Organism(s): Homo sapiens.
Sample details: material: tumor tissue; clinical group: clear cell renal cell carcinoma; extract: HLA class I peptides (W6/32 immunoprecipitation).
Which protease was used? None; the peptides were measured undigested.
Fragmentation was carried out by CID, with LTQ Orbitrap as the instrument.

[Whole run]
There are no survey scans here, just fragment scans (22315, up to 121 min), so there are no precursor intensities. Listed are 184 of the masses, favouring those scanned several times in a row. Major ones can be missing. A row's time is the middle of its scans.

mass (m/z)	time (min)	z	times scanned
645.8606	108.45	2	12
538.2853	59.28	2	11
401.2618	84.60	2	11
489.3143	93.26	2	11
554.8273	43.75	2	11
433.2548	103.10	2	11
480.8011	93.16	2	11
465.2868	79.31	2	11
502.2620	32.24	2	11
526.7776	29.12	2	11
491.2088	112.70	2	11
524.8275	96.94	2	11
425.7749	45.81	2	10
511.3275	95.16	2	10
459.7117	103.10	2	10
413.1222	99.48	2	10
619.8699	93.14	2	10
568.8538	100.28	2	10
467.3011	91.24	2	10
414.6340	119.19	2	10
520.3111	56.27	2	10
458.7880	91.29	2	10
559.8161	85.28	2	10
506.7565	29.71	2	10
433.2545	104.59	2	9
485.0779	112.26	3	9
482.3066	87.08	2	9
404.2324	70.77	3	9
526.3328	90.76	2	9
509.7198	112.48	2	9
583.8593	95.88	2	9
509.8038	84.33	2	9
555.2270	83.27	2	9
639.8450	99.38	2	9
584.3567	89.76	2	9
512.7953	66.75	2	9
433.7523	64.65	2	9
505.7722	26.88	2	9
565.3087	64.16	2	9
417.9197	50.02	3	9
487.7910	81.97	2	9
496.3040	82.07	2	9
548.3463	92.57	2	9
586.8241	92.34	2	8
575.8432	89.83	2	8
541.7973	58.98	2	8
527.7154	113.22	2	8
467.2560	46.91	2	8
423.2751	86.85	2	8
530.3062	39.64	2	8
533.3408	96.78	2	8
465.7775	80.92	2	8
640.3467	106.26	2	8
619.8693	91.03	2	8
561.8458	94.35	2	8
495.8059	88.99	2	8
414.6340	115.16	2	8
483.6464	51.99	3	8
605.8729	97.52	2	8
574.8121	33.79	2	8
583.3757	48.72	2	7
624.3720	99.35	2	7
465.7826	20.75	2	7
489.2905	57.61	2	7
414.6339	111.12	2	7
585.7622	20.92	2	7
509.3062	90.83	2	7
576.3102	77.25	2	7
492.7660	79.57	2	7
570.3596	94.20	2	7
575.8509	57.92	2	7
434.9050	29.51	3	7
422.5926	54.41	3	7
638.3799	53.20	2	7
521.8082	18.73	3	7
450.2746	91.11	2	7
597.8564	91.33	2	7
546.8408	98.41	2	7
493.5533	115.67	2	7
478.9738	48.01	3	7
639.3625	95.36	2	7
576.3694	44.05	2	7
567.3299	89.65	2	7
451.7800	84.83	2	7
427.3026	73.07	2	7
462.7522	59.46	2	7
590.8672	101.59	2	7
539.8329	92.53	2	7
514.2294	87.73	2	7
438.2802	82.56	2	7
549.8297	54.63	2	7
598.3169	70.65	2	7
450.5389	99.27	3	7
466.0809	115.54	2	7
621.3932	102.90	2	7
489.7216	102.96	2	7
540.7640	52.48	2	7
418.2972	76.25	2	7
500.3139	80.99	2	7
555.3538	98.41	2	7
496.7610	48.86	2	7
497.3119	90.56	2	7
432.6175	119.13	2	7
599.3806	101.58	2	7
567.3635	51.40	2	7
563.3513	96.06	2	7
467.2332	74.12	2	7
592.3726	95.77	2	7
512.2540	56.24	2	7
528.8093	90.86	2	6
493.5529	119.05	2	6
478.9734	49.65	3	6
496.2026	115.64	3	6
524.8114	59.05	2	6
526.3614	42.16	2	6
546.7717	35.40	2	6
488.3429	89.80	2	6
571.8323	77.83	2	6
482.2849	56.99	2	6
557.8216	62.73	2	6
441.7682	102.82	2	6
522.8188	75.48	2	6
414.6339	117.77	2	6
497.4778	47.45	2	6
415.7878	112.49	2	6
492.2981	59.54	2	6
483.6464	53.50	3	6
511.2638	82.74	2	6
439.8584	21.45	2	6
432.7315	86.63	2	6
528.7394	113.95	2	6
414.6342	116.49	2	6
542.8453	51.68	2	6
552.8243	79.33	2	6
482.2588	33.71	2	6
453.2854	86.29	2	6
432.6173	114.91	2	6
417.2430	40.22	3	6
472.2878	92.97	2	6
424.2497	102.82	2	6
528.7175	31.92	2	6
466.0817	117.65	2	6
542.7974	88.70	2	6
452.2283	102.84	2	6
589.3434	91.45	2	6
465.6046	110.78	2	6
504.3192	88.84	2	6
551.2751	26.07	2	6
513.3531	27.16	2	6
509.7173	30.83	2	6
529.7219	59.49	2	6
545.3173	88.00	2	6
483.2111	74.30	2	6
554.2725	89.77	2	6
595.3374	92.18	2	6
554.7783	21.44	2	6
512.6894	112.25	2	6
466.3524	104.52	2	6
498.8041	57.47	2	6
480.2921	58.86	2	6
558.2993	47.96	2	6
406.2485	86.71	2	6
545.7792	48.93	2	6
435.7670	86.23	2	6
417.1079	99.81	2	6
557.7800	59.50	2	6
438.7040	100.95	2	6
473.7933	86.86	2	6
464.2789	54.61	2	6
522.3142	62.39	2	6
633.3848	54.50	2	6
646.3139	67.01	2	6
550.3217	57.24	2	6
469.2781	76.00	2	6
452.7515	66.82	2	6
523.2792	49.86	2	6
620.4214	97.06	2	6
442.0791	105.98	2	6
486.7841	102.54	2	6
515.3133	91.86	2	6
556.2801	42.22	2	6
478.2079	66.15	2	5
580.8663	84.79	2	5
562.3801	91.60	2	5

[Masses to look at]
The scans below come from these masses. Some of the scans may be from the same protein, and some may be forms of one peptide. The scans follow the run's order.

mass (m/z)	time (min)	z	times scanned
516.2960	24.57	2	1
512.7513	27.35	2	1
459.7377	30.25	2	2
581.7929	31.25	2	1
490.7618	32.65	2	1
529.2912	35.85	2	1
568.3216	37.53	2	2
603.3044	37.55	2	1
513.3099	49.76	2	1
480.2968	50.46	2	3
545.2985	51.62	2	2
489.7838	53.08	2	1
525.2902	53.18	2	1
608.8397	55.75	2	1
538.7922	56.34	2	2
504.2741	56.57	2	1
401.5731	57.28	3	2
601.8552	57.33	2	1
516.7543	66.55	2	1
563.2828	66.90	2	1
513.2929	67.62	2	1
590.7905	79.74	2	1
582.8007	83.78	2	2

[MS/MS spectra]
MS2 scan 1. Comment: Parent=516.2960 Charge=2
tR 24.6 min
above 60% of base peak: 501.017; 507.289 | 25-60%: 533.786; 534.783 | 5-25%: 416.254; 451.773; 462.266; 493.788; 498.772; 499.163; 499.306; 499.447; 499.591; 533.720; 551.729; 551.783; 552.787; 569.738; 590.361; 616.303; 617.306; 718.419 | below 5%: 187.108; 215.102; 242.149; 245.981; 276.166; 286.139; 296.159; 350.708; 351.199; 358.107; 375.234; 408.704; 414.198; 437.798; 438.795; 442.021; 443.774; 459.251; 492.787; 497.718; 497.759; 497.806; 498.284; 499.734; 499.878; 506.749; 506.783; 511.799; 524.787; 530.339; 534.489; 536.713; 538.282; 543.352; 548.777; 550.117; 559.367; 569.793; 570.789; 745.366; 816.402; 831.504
Fragment assignments:
- y2 +TR, 276.166
- y3 +V, 375.234
- y4 +S, 462.266
- y5 +K, 590.361
- y6 +Q, 718.419
- y7 +I, 831.504
- y7++, 416.254
- y8++ +A, 451.773
- y6-H2O++, 350.708
- y6-NH3++, 351.199
- b3-H2O, 296.159
- precursor-H2O++, 507.289
Matches:
- EAIQKSVTR | 99%

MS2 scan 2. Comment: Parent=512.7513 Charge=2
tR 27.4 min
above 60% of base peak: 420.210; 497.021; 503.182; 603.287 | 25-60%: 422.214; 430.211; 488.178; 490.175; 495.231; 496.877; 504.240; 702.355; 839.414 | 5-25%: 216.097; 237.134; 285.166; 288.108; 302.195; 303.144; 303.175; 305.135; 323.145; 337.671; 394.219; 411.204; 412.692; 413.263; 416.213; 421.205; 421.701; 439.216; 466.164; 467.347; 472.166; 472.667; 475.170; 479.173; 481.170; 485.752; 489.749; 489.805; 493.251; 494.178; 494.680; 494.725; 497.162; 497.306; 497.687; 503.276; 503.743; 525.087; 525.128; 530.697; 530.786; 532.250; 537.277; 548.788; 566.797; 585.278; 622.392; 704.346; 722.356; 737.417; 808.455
Fragment assignments:
- y2 +HF, 303.144
- y4 +TQ, 532.250
- y5 +A, 603.287
- y6 +V, 702.355
- y7 +H, 839.414
- y7++, 420.210
- b3 +GQH, 323.145
- b4 +V, 422.214
- b5 +A, 493.251
- b7 +TQ, 722.356
- b8++ +H, 430.211
- y5-H2O, 585.278
- y7-H2O++, 411.204
- b3-H2O, 305.135
- b7-H2O, 704.346
- b8-H2O++, 421.205
- b8-NH3++, 421.701
- a4, 394.219
- precursor-H2O++, 503.743
- precursor-NH3++, 504.240
- int. HV, 237.134
Matches:
- GQHVATQHF | 99%

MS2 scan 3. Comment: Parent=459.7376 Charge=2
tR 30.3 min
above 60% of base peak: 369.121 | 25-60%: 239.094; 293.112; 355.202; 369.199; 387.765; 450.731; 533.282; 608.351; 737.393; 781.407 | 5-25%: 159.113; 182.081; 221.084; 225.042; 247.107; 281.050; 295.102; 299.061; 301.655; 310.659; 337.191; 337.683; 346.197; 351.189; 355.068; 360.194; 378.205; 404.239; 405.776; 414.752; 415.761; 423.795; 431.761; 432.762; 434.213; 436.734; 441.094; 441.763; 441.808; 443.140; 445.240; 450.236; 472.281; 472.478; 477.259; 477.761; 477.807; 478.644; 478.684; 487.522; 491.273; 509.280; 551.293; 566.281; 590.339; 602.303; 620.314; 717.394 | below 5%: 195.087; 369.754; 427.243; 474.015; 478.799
Fragment assignments:
- y1 +Y, 182.081
- y7, 781.407
- b2 +HG, 195.087
- b5 +KVS, 509.280
- b6 +V, 608.351
- b7 +E, 737.393
- b7++, 369.199
- y2-H2O, 293.112
- b4-H2O, 404.239
- b5-H2O, 491.273
- b6-H2O, 590.339
- b7-H2O++, 360.194
- precursor-H2O++, 450.731
Matches:
- HGKVSVEY | 99%

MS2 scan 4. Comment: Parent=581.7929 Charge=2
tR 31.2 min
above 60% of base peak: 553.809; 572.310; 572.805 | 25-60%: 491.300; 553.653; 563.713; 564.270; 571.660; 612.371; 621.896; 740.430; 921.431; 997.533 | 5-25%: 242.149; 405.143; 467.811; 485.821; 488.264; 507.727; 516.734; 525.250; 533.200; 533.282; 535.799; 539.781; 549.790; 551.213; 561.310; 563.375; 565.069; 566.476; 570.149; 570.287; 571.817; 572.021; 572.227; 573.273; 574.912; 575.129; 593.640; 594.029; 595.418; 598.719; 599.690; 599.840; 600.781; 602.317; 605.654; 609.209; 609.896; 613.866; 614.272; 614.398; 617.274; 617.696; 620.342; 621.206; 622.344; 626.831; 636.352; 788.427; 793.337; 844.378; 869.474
Fragment assignments:
- y4, 551.213
- y6 +EL, 793.337
- y7 +K, 921.431
- y8++ +Q, 525.250
- b2 +LQ, 242.149
- b5 +KEL, 612.371
- b6 +Q, 740.430
- b7 +E, 869.474
- b8 +Q, 997.533
- y3-H2O, 405.143
- y4-H2O, 533.200
- y8-NH3++, 516.734
- precursor-CH4SO++, 549.790
- precursor-NH3++, 573.273
Matches:
- LQKELQEQM(ox) | 99%

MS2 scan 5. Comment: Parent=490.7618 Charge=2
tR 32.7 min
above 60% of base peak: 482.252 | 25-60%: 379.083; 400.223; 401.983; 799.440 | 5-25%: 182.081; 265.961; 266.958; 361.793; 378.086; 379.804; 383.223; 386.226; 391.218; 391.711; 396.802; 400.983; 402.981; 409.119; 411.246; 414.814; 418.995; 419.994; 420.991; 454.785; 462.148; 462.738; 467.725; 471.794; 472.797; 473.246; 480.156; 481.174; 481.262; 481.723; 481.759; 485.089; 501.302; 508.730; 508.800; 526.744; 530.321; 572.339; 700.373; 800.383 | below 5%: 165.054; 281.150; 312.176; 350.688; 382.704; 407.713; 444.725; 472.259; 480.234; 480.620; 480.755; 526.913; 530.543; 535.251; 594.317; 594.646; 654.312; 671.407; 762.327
Fragment assignments:
- y1 +Y, 182.081
- y2 +V, 281.150
- y6, 654.312
- b7, 700.373
- b7++, 350.688
- b8 +V, 799.440
- b8++, 400.223
- y5-H2O, 535.251
- b8-H2O++, 391.218
- b8-NH3++, 391.711
- precursor-H2O++, 481.759
- precursor-NH3++, 482.252
Matches:
- AVRTTGNVY | 40%

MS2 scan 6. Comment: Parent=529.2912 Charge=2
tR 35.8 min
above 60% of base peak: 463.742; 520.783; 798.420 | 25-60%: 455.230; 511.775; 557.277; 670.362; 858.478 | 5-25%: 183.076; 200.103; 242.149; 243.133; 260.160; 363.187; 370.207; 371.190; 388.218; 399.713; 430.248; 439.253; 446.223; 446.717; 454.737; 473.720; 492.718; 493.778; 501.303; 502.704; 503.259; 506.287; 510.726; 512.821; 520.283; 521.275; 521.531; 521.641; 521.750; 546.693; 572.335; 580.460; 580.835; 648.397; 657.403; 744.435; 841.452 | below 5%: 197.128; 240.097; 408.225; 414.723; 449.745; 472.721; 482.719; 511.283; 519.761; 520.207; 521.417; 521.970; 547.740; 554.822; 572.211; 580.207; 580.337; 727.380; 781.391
Fragment assignments:
- y2 +QL, 260.160
- y3 +Q, 388.218
- y4 +I, 501.303
- y5 +R, 657.403
- y6 +S, 744.435
- y7 +N, 858.478
- b2 +AQ, 200.103
- b5 +NSR, 557.277
- b6 +I, 670.362
- b7 +Q, 798.420
- b7++, 399.713
- b8++ +Q, 463.742
- y2-H2O, 242.149
- y2-NH3, 243.133
- y3-H2O, 370.207
- y3-NH3, 371.190
- y7-NH3, 841.452
- b2-NH3, 183.076
- b7-NH3, 781.391
- b8-H2O++, 454.737
- b8-NH3++, 455.230
- precursor-H2O++, 520.283
Matches:
- AQNSRIQQL | 99%

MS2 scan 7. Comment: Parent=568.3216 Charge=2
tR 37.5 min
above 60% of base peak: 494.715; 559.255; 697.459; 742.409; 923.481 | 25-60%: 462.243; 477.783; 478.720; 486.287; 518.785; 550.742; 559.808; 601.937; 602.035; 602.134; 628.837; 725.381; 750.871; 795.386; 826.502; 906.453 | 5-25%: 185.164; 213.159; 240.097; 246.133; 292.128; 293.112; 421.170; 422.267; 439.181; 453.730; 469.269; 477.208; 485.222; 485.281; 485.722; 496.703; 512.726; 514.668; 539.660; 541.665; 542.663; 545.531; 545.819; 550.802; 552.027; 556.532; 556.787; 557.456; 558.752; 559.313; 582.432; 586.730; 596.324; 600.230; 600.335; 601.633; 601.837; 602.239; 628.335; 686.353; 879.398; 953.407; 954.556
Fragment assignments:
- y3 +EQY, 439.181
- y6 +KLD, 795.386
- y7 +K, 923.481
- y7++, 462.243
- y8++ +L, 518.785
- b2 +VL, 213.159
- b5 +KKL, 582.432
- b6 +D, 697.459
- b7 +E, 826.502
- b8 +Q, 954.556
- b8++, 477.783
- y2-H2O, 292.128
- y2-NH3, 293.112
- y3-H2O, 421.170
- y7-NH3, 906.453
- y7-NH3++, 453.730
- b8-NH3++, 469.269
- a2, 185.164
- precursor-H2O++, 559.313
- precursor-NH3++, 559.808
Matches:
- VLKKLDEQY | 99%

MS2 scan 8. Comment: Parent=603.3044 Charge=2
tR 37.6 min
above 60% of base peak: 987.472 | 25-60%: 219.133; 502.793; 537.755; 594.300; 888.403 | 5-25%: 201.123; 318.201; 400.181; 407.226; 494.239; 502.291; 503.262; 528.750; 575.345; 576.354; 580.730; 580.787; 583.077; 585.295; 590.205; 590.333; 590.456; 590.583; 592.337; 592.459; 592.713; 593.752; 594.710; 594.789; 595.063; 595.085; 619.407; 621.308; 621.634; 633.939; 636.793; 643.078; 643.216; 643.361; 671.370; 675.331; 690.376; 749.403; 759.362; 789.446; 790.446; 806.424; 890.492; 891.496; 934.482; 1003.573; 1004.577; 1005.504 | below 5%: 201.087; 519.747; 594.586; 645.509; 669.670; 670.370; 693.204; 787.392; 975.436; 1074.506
Fragment assignments:
- y2 +SL, 219.133
- y3 +V, 318.201
- y6 +SSE, 621.308
- y7 +K, 749.403
- y8 +G, 806.424
- y9 +Q, 934.482
- y10++ +A, 503.262
- b2 +AE, 201.087
- b4 +AQ, 400.181
- b6 +GK, 585.295
- b8 +SS, 759.362
- b9 +E, 888.403
- b10 +V, 987.472
- b10++, 494.239
- b11 +S, 1074.506
- b11++, 537.755
- y2-H2O, 201.123
- b11-H2O++, 528.750
- precursor-H2O++, 594.300
- precursor-NH3++, 594.789
Matches:
- AEAQGKSSEVSL | 99%
Probably co-isolated: TVITVDTKAAGK/2 at m/z 602.35, with y6 575.345, y7 690.376, y8 789.446, y9 890.492, y10 1003.573

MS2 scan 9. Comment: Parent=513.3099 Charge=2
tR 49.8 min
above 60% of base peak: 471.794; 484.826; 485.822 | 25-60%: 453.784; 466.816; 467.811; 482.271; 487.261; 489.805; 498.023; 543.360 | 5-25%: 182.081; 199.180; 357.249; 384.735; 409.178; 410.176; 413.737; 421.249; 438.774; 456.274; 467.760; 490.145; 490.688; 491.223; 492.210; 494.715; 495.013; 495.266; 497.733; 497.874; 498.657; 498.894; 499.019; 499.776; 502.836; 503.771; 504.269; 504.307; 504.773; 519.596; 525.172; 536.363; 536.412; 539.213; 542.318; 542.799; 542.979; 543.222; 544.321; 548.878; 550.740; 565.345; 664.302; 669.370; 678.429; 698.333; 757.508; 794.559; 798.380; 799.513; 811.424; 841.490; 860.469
Fragment assignments:
- y3 +PKL, 357.249
- y5 +AH, 565.345
- y6 +I, 678.429
- y7 +Y, 841.490
- y7++, 421.249
- b6, 669.370
- precursor-H2O++, 504.307
Matches:
- LAYIAHPKL | 90%

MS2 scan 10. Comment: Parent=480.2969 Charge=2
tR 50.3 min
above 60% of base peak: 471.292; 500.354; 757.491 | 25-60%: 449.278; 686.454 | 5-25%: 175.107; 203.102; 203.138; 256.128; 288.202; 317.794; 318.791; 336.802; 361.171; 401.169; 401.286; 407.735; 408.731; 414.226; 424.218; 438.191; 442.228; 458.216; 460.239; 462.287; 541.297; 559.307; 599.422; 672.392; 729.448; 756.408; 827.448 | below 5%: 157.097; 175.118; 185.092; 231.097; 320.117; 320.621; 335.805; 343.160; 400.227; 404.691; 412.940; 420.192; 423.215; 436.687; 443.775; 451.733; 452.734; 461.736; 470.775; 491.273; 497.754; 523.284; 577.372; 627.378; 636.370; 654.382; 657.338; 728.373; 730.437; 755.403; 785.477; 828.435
Fragment assignments:
- y1 +R, 175.118
- y2 +I, 288.202
- y3 +I, 401.286
- y4 +V, 500.354
- y5 +V, 599.422
- y6 +S, 686.454
- y7 +A, 757.491
- b2 +TT, 203.102
- b4 +AS, 361.171
- b5 +V, 460.239
- b6 +V, 559.307
- b7 +I, 672.392
- b8 +I, 785.477
- b2-H2O, 185.092
- b3-H2O, 256.128
- b4-H2O, 343.160
- b5-H2O, 442.228
- b6-H2O, 541.297
- b7-H2O, 654.382
- a2, 175.107
- precursor-H2O++, 471.292
Matches:
- TTASVVIIR | 99%

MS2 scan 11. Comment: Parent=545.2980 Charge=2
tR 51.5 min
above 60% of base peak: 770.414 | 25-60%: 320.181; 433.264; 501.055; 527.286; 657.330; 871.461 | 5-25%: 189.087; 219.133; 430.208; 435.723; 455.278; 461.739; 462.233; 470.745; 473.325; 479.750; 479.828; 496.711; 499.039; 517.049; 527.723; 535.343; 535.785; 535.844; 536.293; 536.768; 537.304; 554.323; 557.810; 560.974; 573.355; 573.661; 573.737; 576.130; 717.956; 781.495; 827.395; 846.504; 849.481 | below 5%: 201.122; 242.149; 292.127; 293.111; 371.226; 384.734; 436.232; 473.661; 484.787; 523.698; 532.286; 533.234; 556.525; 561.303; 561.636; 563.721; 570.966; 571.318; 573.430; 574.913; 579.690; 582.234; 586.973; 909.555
Fragment assignments:
- y2 +SL, 219.133
- y3 +T, 320.181
- y4 +I, 433.264
- y8, 846.504
- b6, 657.330
- b7 +I, 770.414
- b8 +T, 871.461
- b8++, 436.232
- b9++ +S, 479.750
- y2-H2O, 201.122
- b9-H2O++, 470.745
- precursor-H2O++, 536.293
- int. TS, 189.087
Matches:
- NESRAVITSL | 99%

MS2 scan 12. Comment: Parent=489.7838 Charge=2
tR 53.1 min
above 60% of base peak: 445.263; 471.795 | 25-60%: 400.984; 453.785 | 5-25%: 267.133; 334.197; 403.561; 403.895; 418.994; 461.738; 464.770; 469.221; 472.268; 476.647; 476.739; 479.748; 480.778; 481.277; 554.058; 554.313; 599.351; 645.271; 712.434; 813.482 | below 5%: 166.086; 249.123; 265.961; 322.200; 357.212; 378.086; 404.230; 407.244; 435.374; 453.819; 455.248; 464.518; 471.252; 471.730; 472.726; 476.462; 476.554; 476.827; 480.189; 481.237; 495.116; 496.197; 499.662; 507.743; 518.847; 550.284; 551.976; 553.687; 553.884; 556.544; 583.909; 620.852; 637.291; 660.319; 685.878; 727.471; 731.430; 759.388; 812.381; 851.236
Fragment assignments:
- y1 +F, 166.086
- y2 +T, 267.133
- b6, 599.351
- b7 +I, 712.434
- b8 +T, 813.482
- b8++, 407.244
- y2-H2O, 249.123
- precursor-H2O++, 480.778
- precursor-H2O++ M+1, 481.277
Matches:
- VKVNGTITF | 30%
- TERLVLTF | 25%
Different peptides fit this precursor.

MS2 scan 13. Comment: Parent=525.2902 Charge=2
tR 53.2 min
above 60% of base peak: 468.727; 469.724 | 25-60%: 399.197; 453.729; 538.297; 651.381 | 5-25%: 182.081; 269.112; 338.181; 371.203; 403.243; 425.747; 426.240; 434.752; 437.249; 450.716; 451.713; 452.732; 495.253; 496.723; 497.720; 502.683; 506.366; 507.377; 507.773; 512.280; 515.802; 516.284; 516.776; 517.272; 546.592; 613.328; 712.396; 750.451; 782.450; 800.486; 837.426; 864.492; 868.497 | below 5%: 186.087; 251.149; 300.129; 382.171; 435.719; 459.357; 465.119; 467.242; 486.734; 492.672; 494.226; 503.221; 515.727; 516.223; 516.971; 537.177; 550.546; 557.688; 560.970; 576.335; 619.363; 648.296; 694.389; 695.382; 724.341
Fragment assignments:
- y1 +Y, 182.081
- y2 +R, 338.181
- y3 +V, 437.249
- y4 +T, 538.297
- y5 +L, 651.381
- y6 +V, 750.451
- y7 +N, 864.492
- b2 +GQ, 186.087
- b3 +N, 300.129
- b4 +V, 399.197
- b5 +L, 512.280
- b6 +T, 613.328
- b7 +V, 712.396
- b8 +R, 868.497
- b8++, 434.752
- b4-NH3, 382.171
- b5-NH3, 495.253
- b7-H2O, 694.389
- b8-H2O++, 425.747
- b8-NH3++, 426.240
- a4, 371.203
- precursor-H2O++, 516.284
- precursor-NH3++, 516.776
Matches:
- GQNVLTVRY | 99%

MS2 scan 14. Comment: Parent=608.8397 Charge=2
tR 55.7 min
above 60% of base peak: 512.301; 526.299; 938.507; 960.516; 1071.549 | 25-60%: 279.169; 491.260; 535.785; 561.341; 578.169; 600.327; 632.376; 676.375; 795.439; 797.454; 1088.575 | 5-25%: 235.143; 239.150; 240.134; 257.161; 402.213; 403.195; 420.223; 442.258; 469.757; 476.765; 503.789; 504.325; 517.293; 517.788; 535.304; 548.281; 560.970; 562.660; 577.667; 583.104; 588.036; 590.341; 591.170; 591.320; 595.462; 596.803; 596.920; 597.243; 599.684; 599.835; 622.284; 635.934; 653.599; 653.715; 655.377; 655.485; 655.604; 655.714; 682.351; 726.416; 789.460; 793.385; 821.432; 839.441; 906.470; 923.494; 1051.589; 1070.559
Fragment assignments:
- y2 +LF, 279.169
- y6, 726.416
- y7 +A, 797.454
- y8 +Y, 960.516
- y9 +Q, 1088.575
- b2 +KQ, 257.161
- b3 +Y, 420.223
- b4 +A, 491.260
- b5 +G, 548.281
- b6 +K, 676.375
- b7 +Y, 839.441
- b8 +V, 938.507
- b8++, 469.757
- b9 +L, 1051.589
- b9++, 526.299
- y9-NH3, 1071.549
- b2-H2O, 239.150
- b2-NH3, 240.134
- b3-H2O, 402.213
- b3-NH3, 403.195
- b7-H2O, 821.432
- b9-H2O++, 517.293
- b9-NH3++, 517.788
- precursor-H2O++, 599.835
- precursor-NH3++, 600.327
Matches:
- KQYAGKYVLF | 99%

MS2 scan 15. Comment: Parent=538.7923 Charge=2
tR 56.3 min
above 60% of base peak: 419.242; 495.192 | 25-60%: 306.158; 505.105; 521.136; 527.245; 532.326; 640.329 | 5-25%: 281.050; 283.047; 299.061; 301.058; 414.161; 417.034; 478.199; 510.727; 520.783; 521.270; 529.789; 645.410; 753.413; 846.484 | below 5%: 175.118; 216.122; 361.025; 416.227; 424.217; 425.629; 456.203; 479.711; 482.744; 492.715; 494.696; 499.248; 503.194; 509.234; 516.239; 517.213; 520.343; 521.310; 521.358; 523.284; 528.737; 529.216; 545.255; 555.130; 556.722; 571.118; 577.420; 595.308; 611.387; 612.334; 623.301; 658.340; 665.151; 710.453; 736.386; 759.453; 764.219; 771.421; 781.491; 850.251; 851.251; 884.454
Fragment assignments:
- y1 +R, 175.118
- y2 +M, 306.158
- y3 +I, 419.242
- y4 +I, 532.326
- y5 +L, 645.410
- y6 +N, 759.453
- y7 +S, 846.484
- b5, 545.255
- b6 +I, 658.340
- b7 +I, 771.421
- b4-H2O, 414.161
- b5-H2O, 527.245
- b6-H2O, 640.329
- b7-H2O, 753.413
- b8-H2O, 884.454
- precursor-H2O++, 529.789
Matches:
- ETSNLIIMR | 99%

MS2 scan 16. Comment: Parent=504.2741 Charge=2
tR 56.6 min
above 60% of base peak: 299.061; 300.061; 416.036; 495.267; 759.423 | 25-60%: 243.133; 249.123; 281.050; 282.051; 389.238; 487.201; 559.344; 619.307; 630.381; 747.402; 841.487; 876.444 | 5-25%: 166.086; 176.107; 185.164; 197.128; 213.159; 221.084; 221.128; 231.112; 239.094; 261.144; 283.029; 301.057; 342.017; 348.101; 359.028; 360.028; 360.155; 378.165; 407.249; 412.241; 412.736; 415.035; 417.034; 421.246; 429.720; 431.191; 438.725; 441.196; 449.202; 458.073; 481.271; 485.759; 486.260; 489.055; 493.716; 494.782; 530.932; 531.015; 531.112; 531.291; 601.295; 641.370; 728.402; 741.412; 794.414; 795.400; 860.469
Fragment assignments:
- y2 +EL, 261.144
- y3 +K, 389.238
- y5 +GL, 559.344
- y6 +A, 630.381
- y7 +E, 759.423
- y8 +T, 860.469
- b2 +FT, 249.123
- b3 +E, 378.165
- b4 +A, 449.202
- b6 +GL, 619.307
- b7 +K, 747.402
- b8 +E, 876.444
- b8++, 438.725
- y2-H2O, 243.133
- y7-H2O, 741.412
- b2-H2O, 231.112
- b3-H2O, 360.155
- b4-H2O, 431.191
- b6-H2O, 601.295
- b8-H2O++, 429.720
- a2, 221.128
- precursor-H2O++, 495.267
Matches:
- FTEAGLKEL | 99%
Probably co-isolated: VLSRANSLF/2 at m/z 503.79, with y1 166.086, b2 213.159, b6 641.370, b7 728.402, y7 794.414, b8 841.487

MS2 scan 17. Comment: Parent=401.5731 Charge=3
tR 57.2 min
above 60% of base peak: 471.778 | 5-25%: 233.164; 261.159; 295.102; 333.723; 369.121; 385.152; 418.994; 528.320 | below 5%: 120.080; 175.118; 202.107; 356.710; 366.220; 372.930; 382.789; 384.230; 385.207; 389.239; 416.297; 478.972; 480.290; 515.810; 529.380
Fragment assignments:
- y1 +R, 175.118
- y3 +IK, 416.297
- y4 +I, 529.380
- y5++ +H, 333.723
- y7++ +FE, 471.778
- y8++ +I, 528.320
- b2 +FI, 261.159
- y6-H2O++, 389.239
- b6-H2O++, 385.207
- a2, 233.164
- imm. F, 120.080
Matches:
- FIFEHIIKR | 99%

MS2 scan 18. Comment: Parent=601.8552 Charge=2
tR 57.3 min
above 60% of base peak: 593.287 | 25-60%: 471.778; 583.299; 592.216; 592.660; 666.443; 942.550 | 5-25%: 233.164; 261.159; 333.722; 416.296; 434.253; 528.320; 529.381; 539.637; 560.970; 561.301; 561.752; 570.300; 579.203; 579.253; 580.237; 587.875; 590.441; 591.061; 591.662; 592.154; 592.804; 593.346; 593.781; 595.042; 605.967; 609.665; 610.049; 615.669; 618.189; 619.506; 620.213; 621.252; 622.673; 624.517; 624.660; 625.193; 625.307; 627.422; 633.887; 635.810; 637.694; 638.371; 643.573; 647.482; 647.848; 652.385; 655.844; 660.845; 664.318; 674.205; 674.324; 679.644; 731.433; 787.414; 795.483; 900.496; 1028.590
The same neutral mass as scan 17, at another charge and at about the same time. Recurring here: that scan's b2, y3, y4, y5++, y7++ and y8++.
Fragment assignments:
- y3 +IKR, 416.296
- y4 +I, 529.381
- y5 +H, 666.443
- y5++, 333.722
- y6 +E, 795.483
- y7 +F, 942.550
- y7++, 471.778
- y8++ +I, 528.320
- b2 +FI, 261.159
- b5 +FEH, 674.324
- b6 +I, 787.414
- b7 +I, 900.496
- b8 +K, 1028.590
- a2, 233.164
- precursor-NH3++, 593.346
Matches:
- FIFEHIIKR | 99%

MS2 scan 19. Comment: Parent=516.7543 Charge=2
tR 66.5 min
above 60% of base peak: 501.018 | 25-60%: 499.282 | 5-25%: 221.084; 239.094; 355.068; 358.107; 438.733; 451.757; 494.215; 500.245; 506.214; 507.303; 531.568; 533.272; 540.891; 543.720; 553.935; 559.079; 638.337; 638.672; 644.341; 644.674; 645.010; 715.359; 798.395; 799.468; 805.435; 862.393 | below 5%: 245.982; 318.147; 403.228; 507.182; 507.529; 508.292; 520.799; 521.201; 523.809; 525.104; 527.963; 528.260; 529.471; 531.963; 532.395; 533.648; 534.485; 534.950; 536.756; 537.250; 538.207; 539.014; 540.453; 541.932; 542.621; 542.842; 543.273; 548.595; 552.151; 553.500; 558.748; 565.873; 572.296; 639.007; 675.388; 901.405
Fragment assignments:
- y6, 715.359
- y7 +M(ox), 862.393
- b3 +AVM(ox), 318.147
- b7, 798.395
- b8 +C, 901.405
Matches:
- AVM(ox)PHFVCL | 90%

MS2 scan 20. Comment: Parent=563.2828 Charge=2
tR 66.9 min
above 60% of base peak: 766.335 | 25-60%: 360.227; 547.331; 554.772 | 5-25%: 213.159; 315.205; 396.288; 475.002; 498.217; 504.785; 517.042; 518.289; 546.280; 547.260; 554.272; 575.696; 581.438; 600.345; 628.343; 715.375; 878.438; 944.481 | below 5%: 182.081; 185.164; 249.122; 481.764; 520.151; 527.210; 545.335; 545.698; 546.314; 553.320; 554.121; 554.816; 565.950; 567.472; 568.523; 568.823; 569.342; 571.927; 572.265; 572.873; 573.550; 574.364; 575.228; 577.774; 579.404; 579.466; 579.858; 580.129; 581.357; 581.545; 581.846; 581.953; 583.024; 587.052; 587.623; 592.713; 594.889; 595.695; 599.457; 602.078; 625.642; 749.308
Fragment assignments:
- y1 +Y, 182.081
- y4 +STQ, 498.217
- y7 +PGN, 766.335
- b2 +VL, 213.159
- b3 +F, 360.227
- b6 +PGN, 628.343
- b7 +S, 715.375
- b9 +TQ, 944.481
- y7-NH3, 749.308
- a2, 185.164
- a6, 600.345
- precursor-H2O++, 554.272
- precursor-NH3++, 554.772
Matches:
- VLFPGNSTQY | 99%

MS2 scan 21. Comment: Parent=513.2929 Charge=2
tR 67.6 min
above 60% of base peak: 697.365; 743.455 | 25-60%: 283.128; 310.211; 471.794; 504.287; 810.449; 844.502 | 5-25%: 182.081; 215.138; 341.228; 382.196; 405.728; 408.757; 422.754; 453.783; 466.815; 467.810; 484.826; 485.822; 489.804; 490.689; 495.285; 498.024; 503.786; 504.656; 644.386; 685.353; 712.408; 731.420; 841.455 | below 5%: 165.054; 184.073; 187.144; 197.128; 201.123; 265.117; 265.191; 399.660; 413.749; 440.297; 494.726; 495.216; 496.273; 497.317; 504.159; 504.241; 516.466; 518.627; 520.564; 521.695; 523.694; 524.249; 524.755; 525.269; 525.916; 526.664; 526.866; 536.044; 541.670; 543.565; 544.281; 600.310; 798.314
Fragment assignments:
- y1 +Y, 182.081
- y2 +T, 283.128
- y3 +V, 382.196
- y6 +VGF, 685.353
- y7 +R, 841.455
- b3 +AIR, 341.228
- b4 +V, 440.297
- b5 +G, 497.317
- b6 +F, 644.386
- b7 +V, 743.455
- b8 +T, 844.502
- b8++, 422.754
- y2-H2O, 265.117
- b8-H2O++, 413.749
- precursor-H2O++, 504.287
Matches:
- AIRVGFVTY | 99%

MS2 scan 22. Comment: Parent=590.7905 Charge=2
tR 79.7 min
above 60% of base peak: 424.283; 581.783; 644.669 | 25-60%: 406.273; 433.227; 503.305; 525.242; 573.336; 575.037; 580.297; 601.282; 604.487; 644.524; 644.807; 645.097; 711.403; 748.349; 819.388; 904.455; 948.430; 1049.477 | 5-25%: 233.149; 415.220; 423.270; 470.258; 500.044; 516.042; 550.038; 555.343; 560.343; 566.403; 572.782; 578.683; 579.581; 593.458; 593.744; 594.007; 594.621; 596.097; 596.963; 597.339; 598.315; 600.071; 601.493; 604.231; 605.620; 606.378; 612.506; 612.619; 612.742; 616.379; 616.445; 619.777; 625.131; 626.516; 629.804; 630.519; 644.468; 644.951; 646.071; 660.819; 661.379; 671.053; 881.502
Fragment assignments:
- y2 +TL, 233.149
- y4 +AE, 433.227
- y5 +F, 580.297
- b5, 601.282
- b6 +F, 748.349
- b7 +A, 819.388
- b8 +E, 948.430
- b9 +T, 1049.477
- y4-H2O, 415.220
- precursor-H2O++, 581.783
Matches:
- TEIEQFAETL | 99%

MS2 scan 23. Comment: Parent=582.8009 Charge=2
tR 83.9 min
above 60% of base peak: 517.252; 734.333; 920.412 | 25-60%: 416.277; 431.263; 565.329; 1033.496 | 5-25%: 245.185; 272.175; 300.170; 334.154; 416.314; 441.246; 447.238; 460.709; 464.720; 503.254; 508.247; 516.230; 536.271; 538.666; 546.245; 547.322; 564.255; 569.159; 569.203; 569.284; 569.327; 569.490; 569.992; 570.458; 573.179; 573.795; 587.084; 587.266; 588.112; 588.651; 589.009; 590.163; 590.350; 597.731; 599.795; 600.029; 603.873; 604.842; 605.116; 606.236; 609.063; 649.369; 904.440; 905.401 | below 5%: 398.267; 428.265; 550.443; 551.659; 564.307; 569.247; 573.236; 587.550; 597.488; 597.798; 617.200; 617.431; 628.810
Fragment assignments:
- y2 +LL, 245.185
- y3 +W, 431.263
- y5 +AF, 649.369
- b4, 516.230
- b5 +A, 587.266
- b6 +F, 734.333
- b7 +W, 920.412
- b7++, 460.709
- b8 +L, 1033.496
- b8++, 517.252
- b8-H2O++, 508.247
- precursor-H2O++, 573.795
- int. WL-CO, 272.175
- int. WL, 300.170
- int. FW, 334.154
- int. FWL, 447.238
Matches:
- KEEEAFWLL | 99%

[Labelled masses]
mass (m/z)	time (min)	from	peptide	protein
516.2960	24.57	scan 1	EAIQKSVTR	POP5
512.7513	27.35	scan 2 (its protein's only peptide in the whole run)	GQHVATQHF	GPAA1 (rests on one peptide)
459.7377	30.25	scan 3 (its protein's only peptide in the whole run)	HGKVSVEY	EMG1 (rests on one peptide)
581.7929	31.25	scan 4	LQKELQEQM(ox)	BZW1
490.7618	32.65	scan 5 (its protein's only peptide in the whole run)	AVRTTGNVY (only a guess)	PPIL2, if the peptide is right (rests on one peptide)
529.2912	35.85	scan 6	AQNSRIQQL	ANGPTL4
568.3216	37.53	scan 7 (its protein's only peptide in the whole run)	VLKKLDEQY	VBP1 (rests on one peptide)
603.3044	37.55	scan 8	AEAQGKSSEVSL	PRKAA1
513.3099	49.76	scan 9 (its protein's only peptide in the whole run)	LAYIAHPKL	RPL29 (rests on one peptide)
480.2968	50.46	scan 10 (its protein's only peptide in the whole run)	TTASVVIIR	PPM1D (rests on one peptide)
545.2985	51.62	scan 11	NESRAVITSL	SEC24C
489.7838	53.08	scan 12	VKVNGTITF (only a guess)	-
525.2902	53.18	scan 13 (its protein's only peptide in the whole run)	GQNVLTVRY	SPATA20 (rests on one peptide)
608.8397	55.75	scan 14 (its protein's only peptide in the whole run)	KQYAGKYVLF	GPX3 (rests on one peptide)
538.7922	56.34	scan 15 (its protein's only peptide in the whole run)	ETSNLIIMR	TYK2 (rests on one peptide)
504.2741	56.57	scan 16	FTEAGLKEL	BZW1
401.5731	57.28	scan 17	FIFEHIIKR	SDCBP
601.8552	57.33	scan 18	FIFEHIIKR	SDCBP
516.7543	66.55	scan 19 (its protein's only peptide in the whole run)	AVM(ox)PHFVCL	C11orf96 (rests on one peptide)
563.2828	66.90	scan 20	VLFPGNSTQY	MAP1B
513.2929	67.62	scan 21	AIRVGFVTY	SEC24C
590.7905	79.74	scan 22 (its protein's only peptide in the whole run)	TEIEQFAETL	PAIP1 (rests on one peptide)
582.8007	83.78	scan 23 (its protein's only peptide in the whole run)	KEEEAFWLL	TBC1D8 (or a close relative) (rests on one peptide)

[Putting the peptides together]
- Scans 4 and 16: 2 peptides of eIF5-mimic protein 2 (BZW1, Q7L1Q6). These scans cover residues 233-241 and 257-265 of its 419 residues.
- Scans 11 and 21: 2 peptides of Protein transport protein Sec24C (SEC24C, P53992). These scans cover residues 544-552 and 592-601 of its 1094 residues.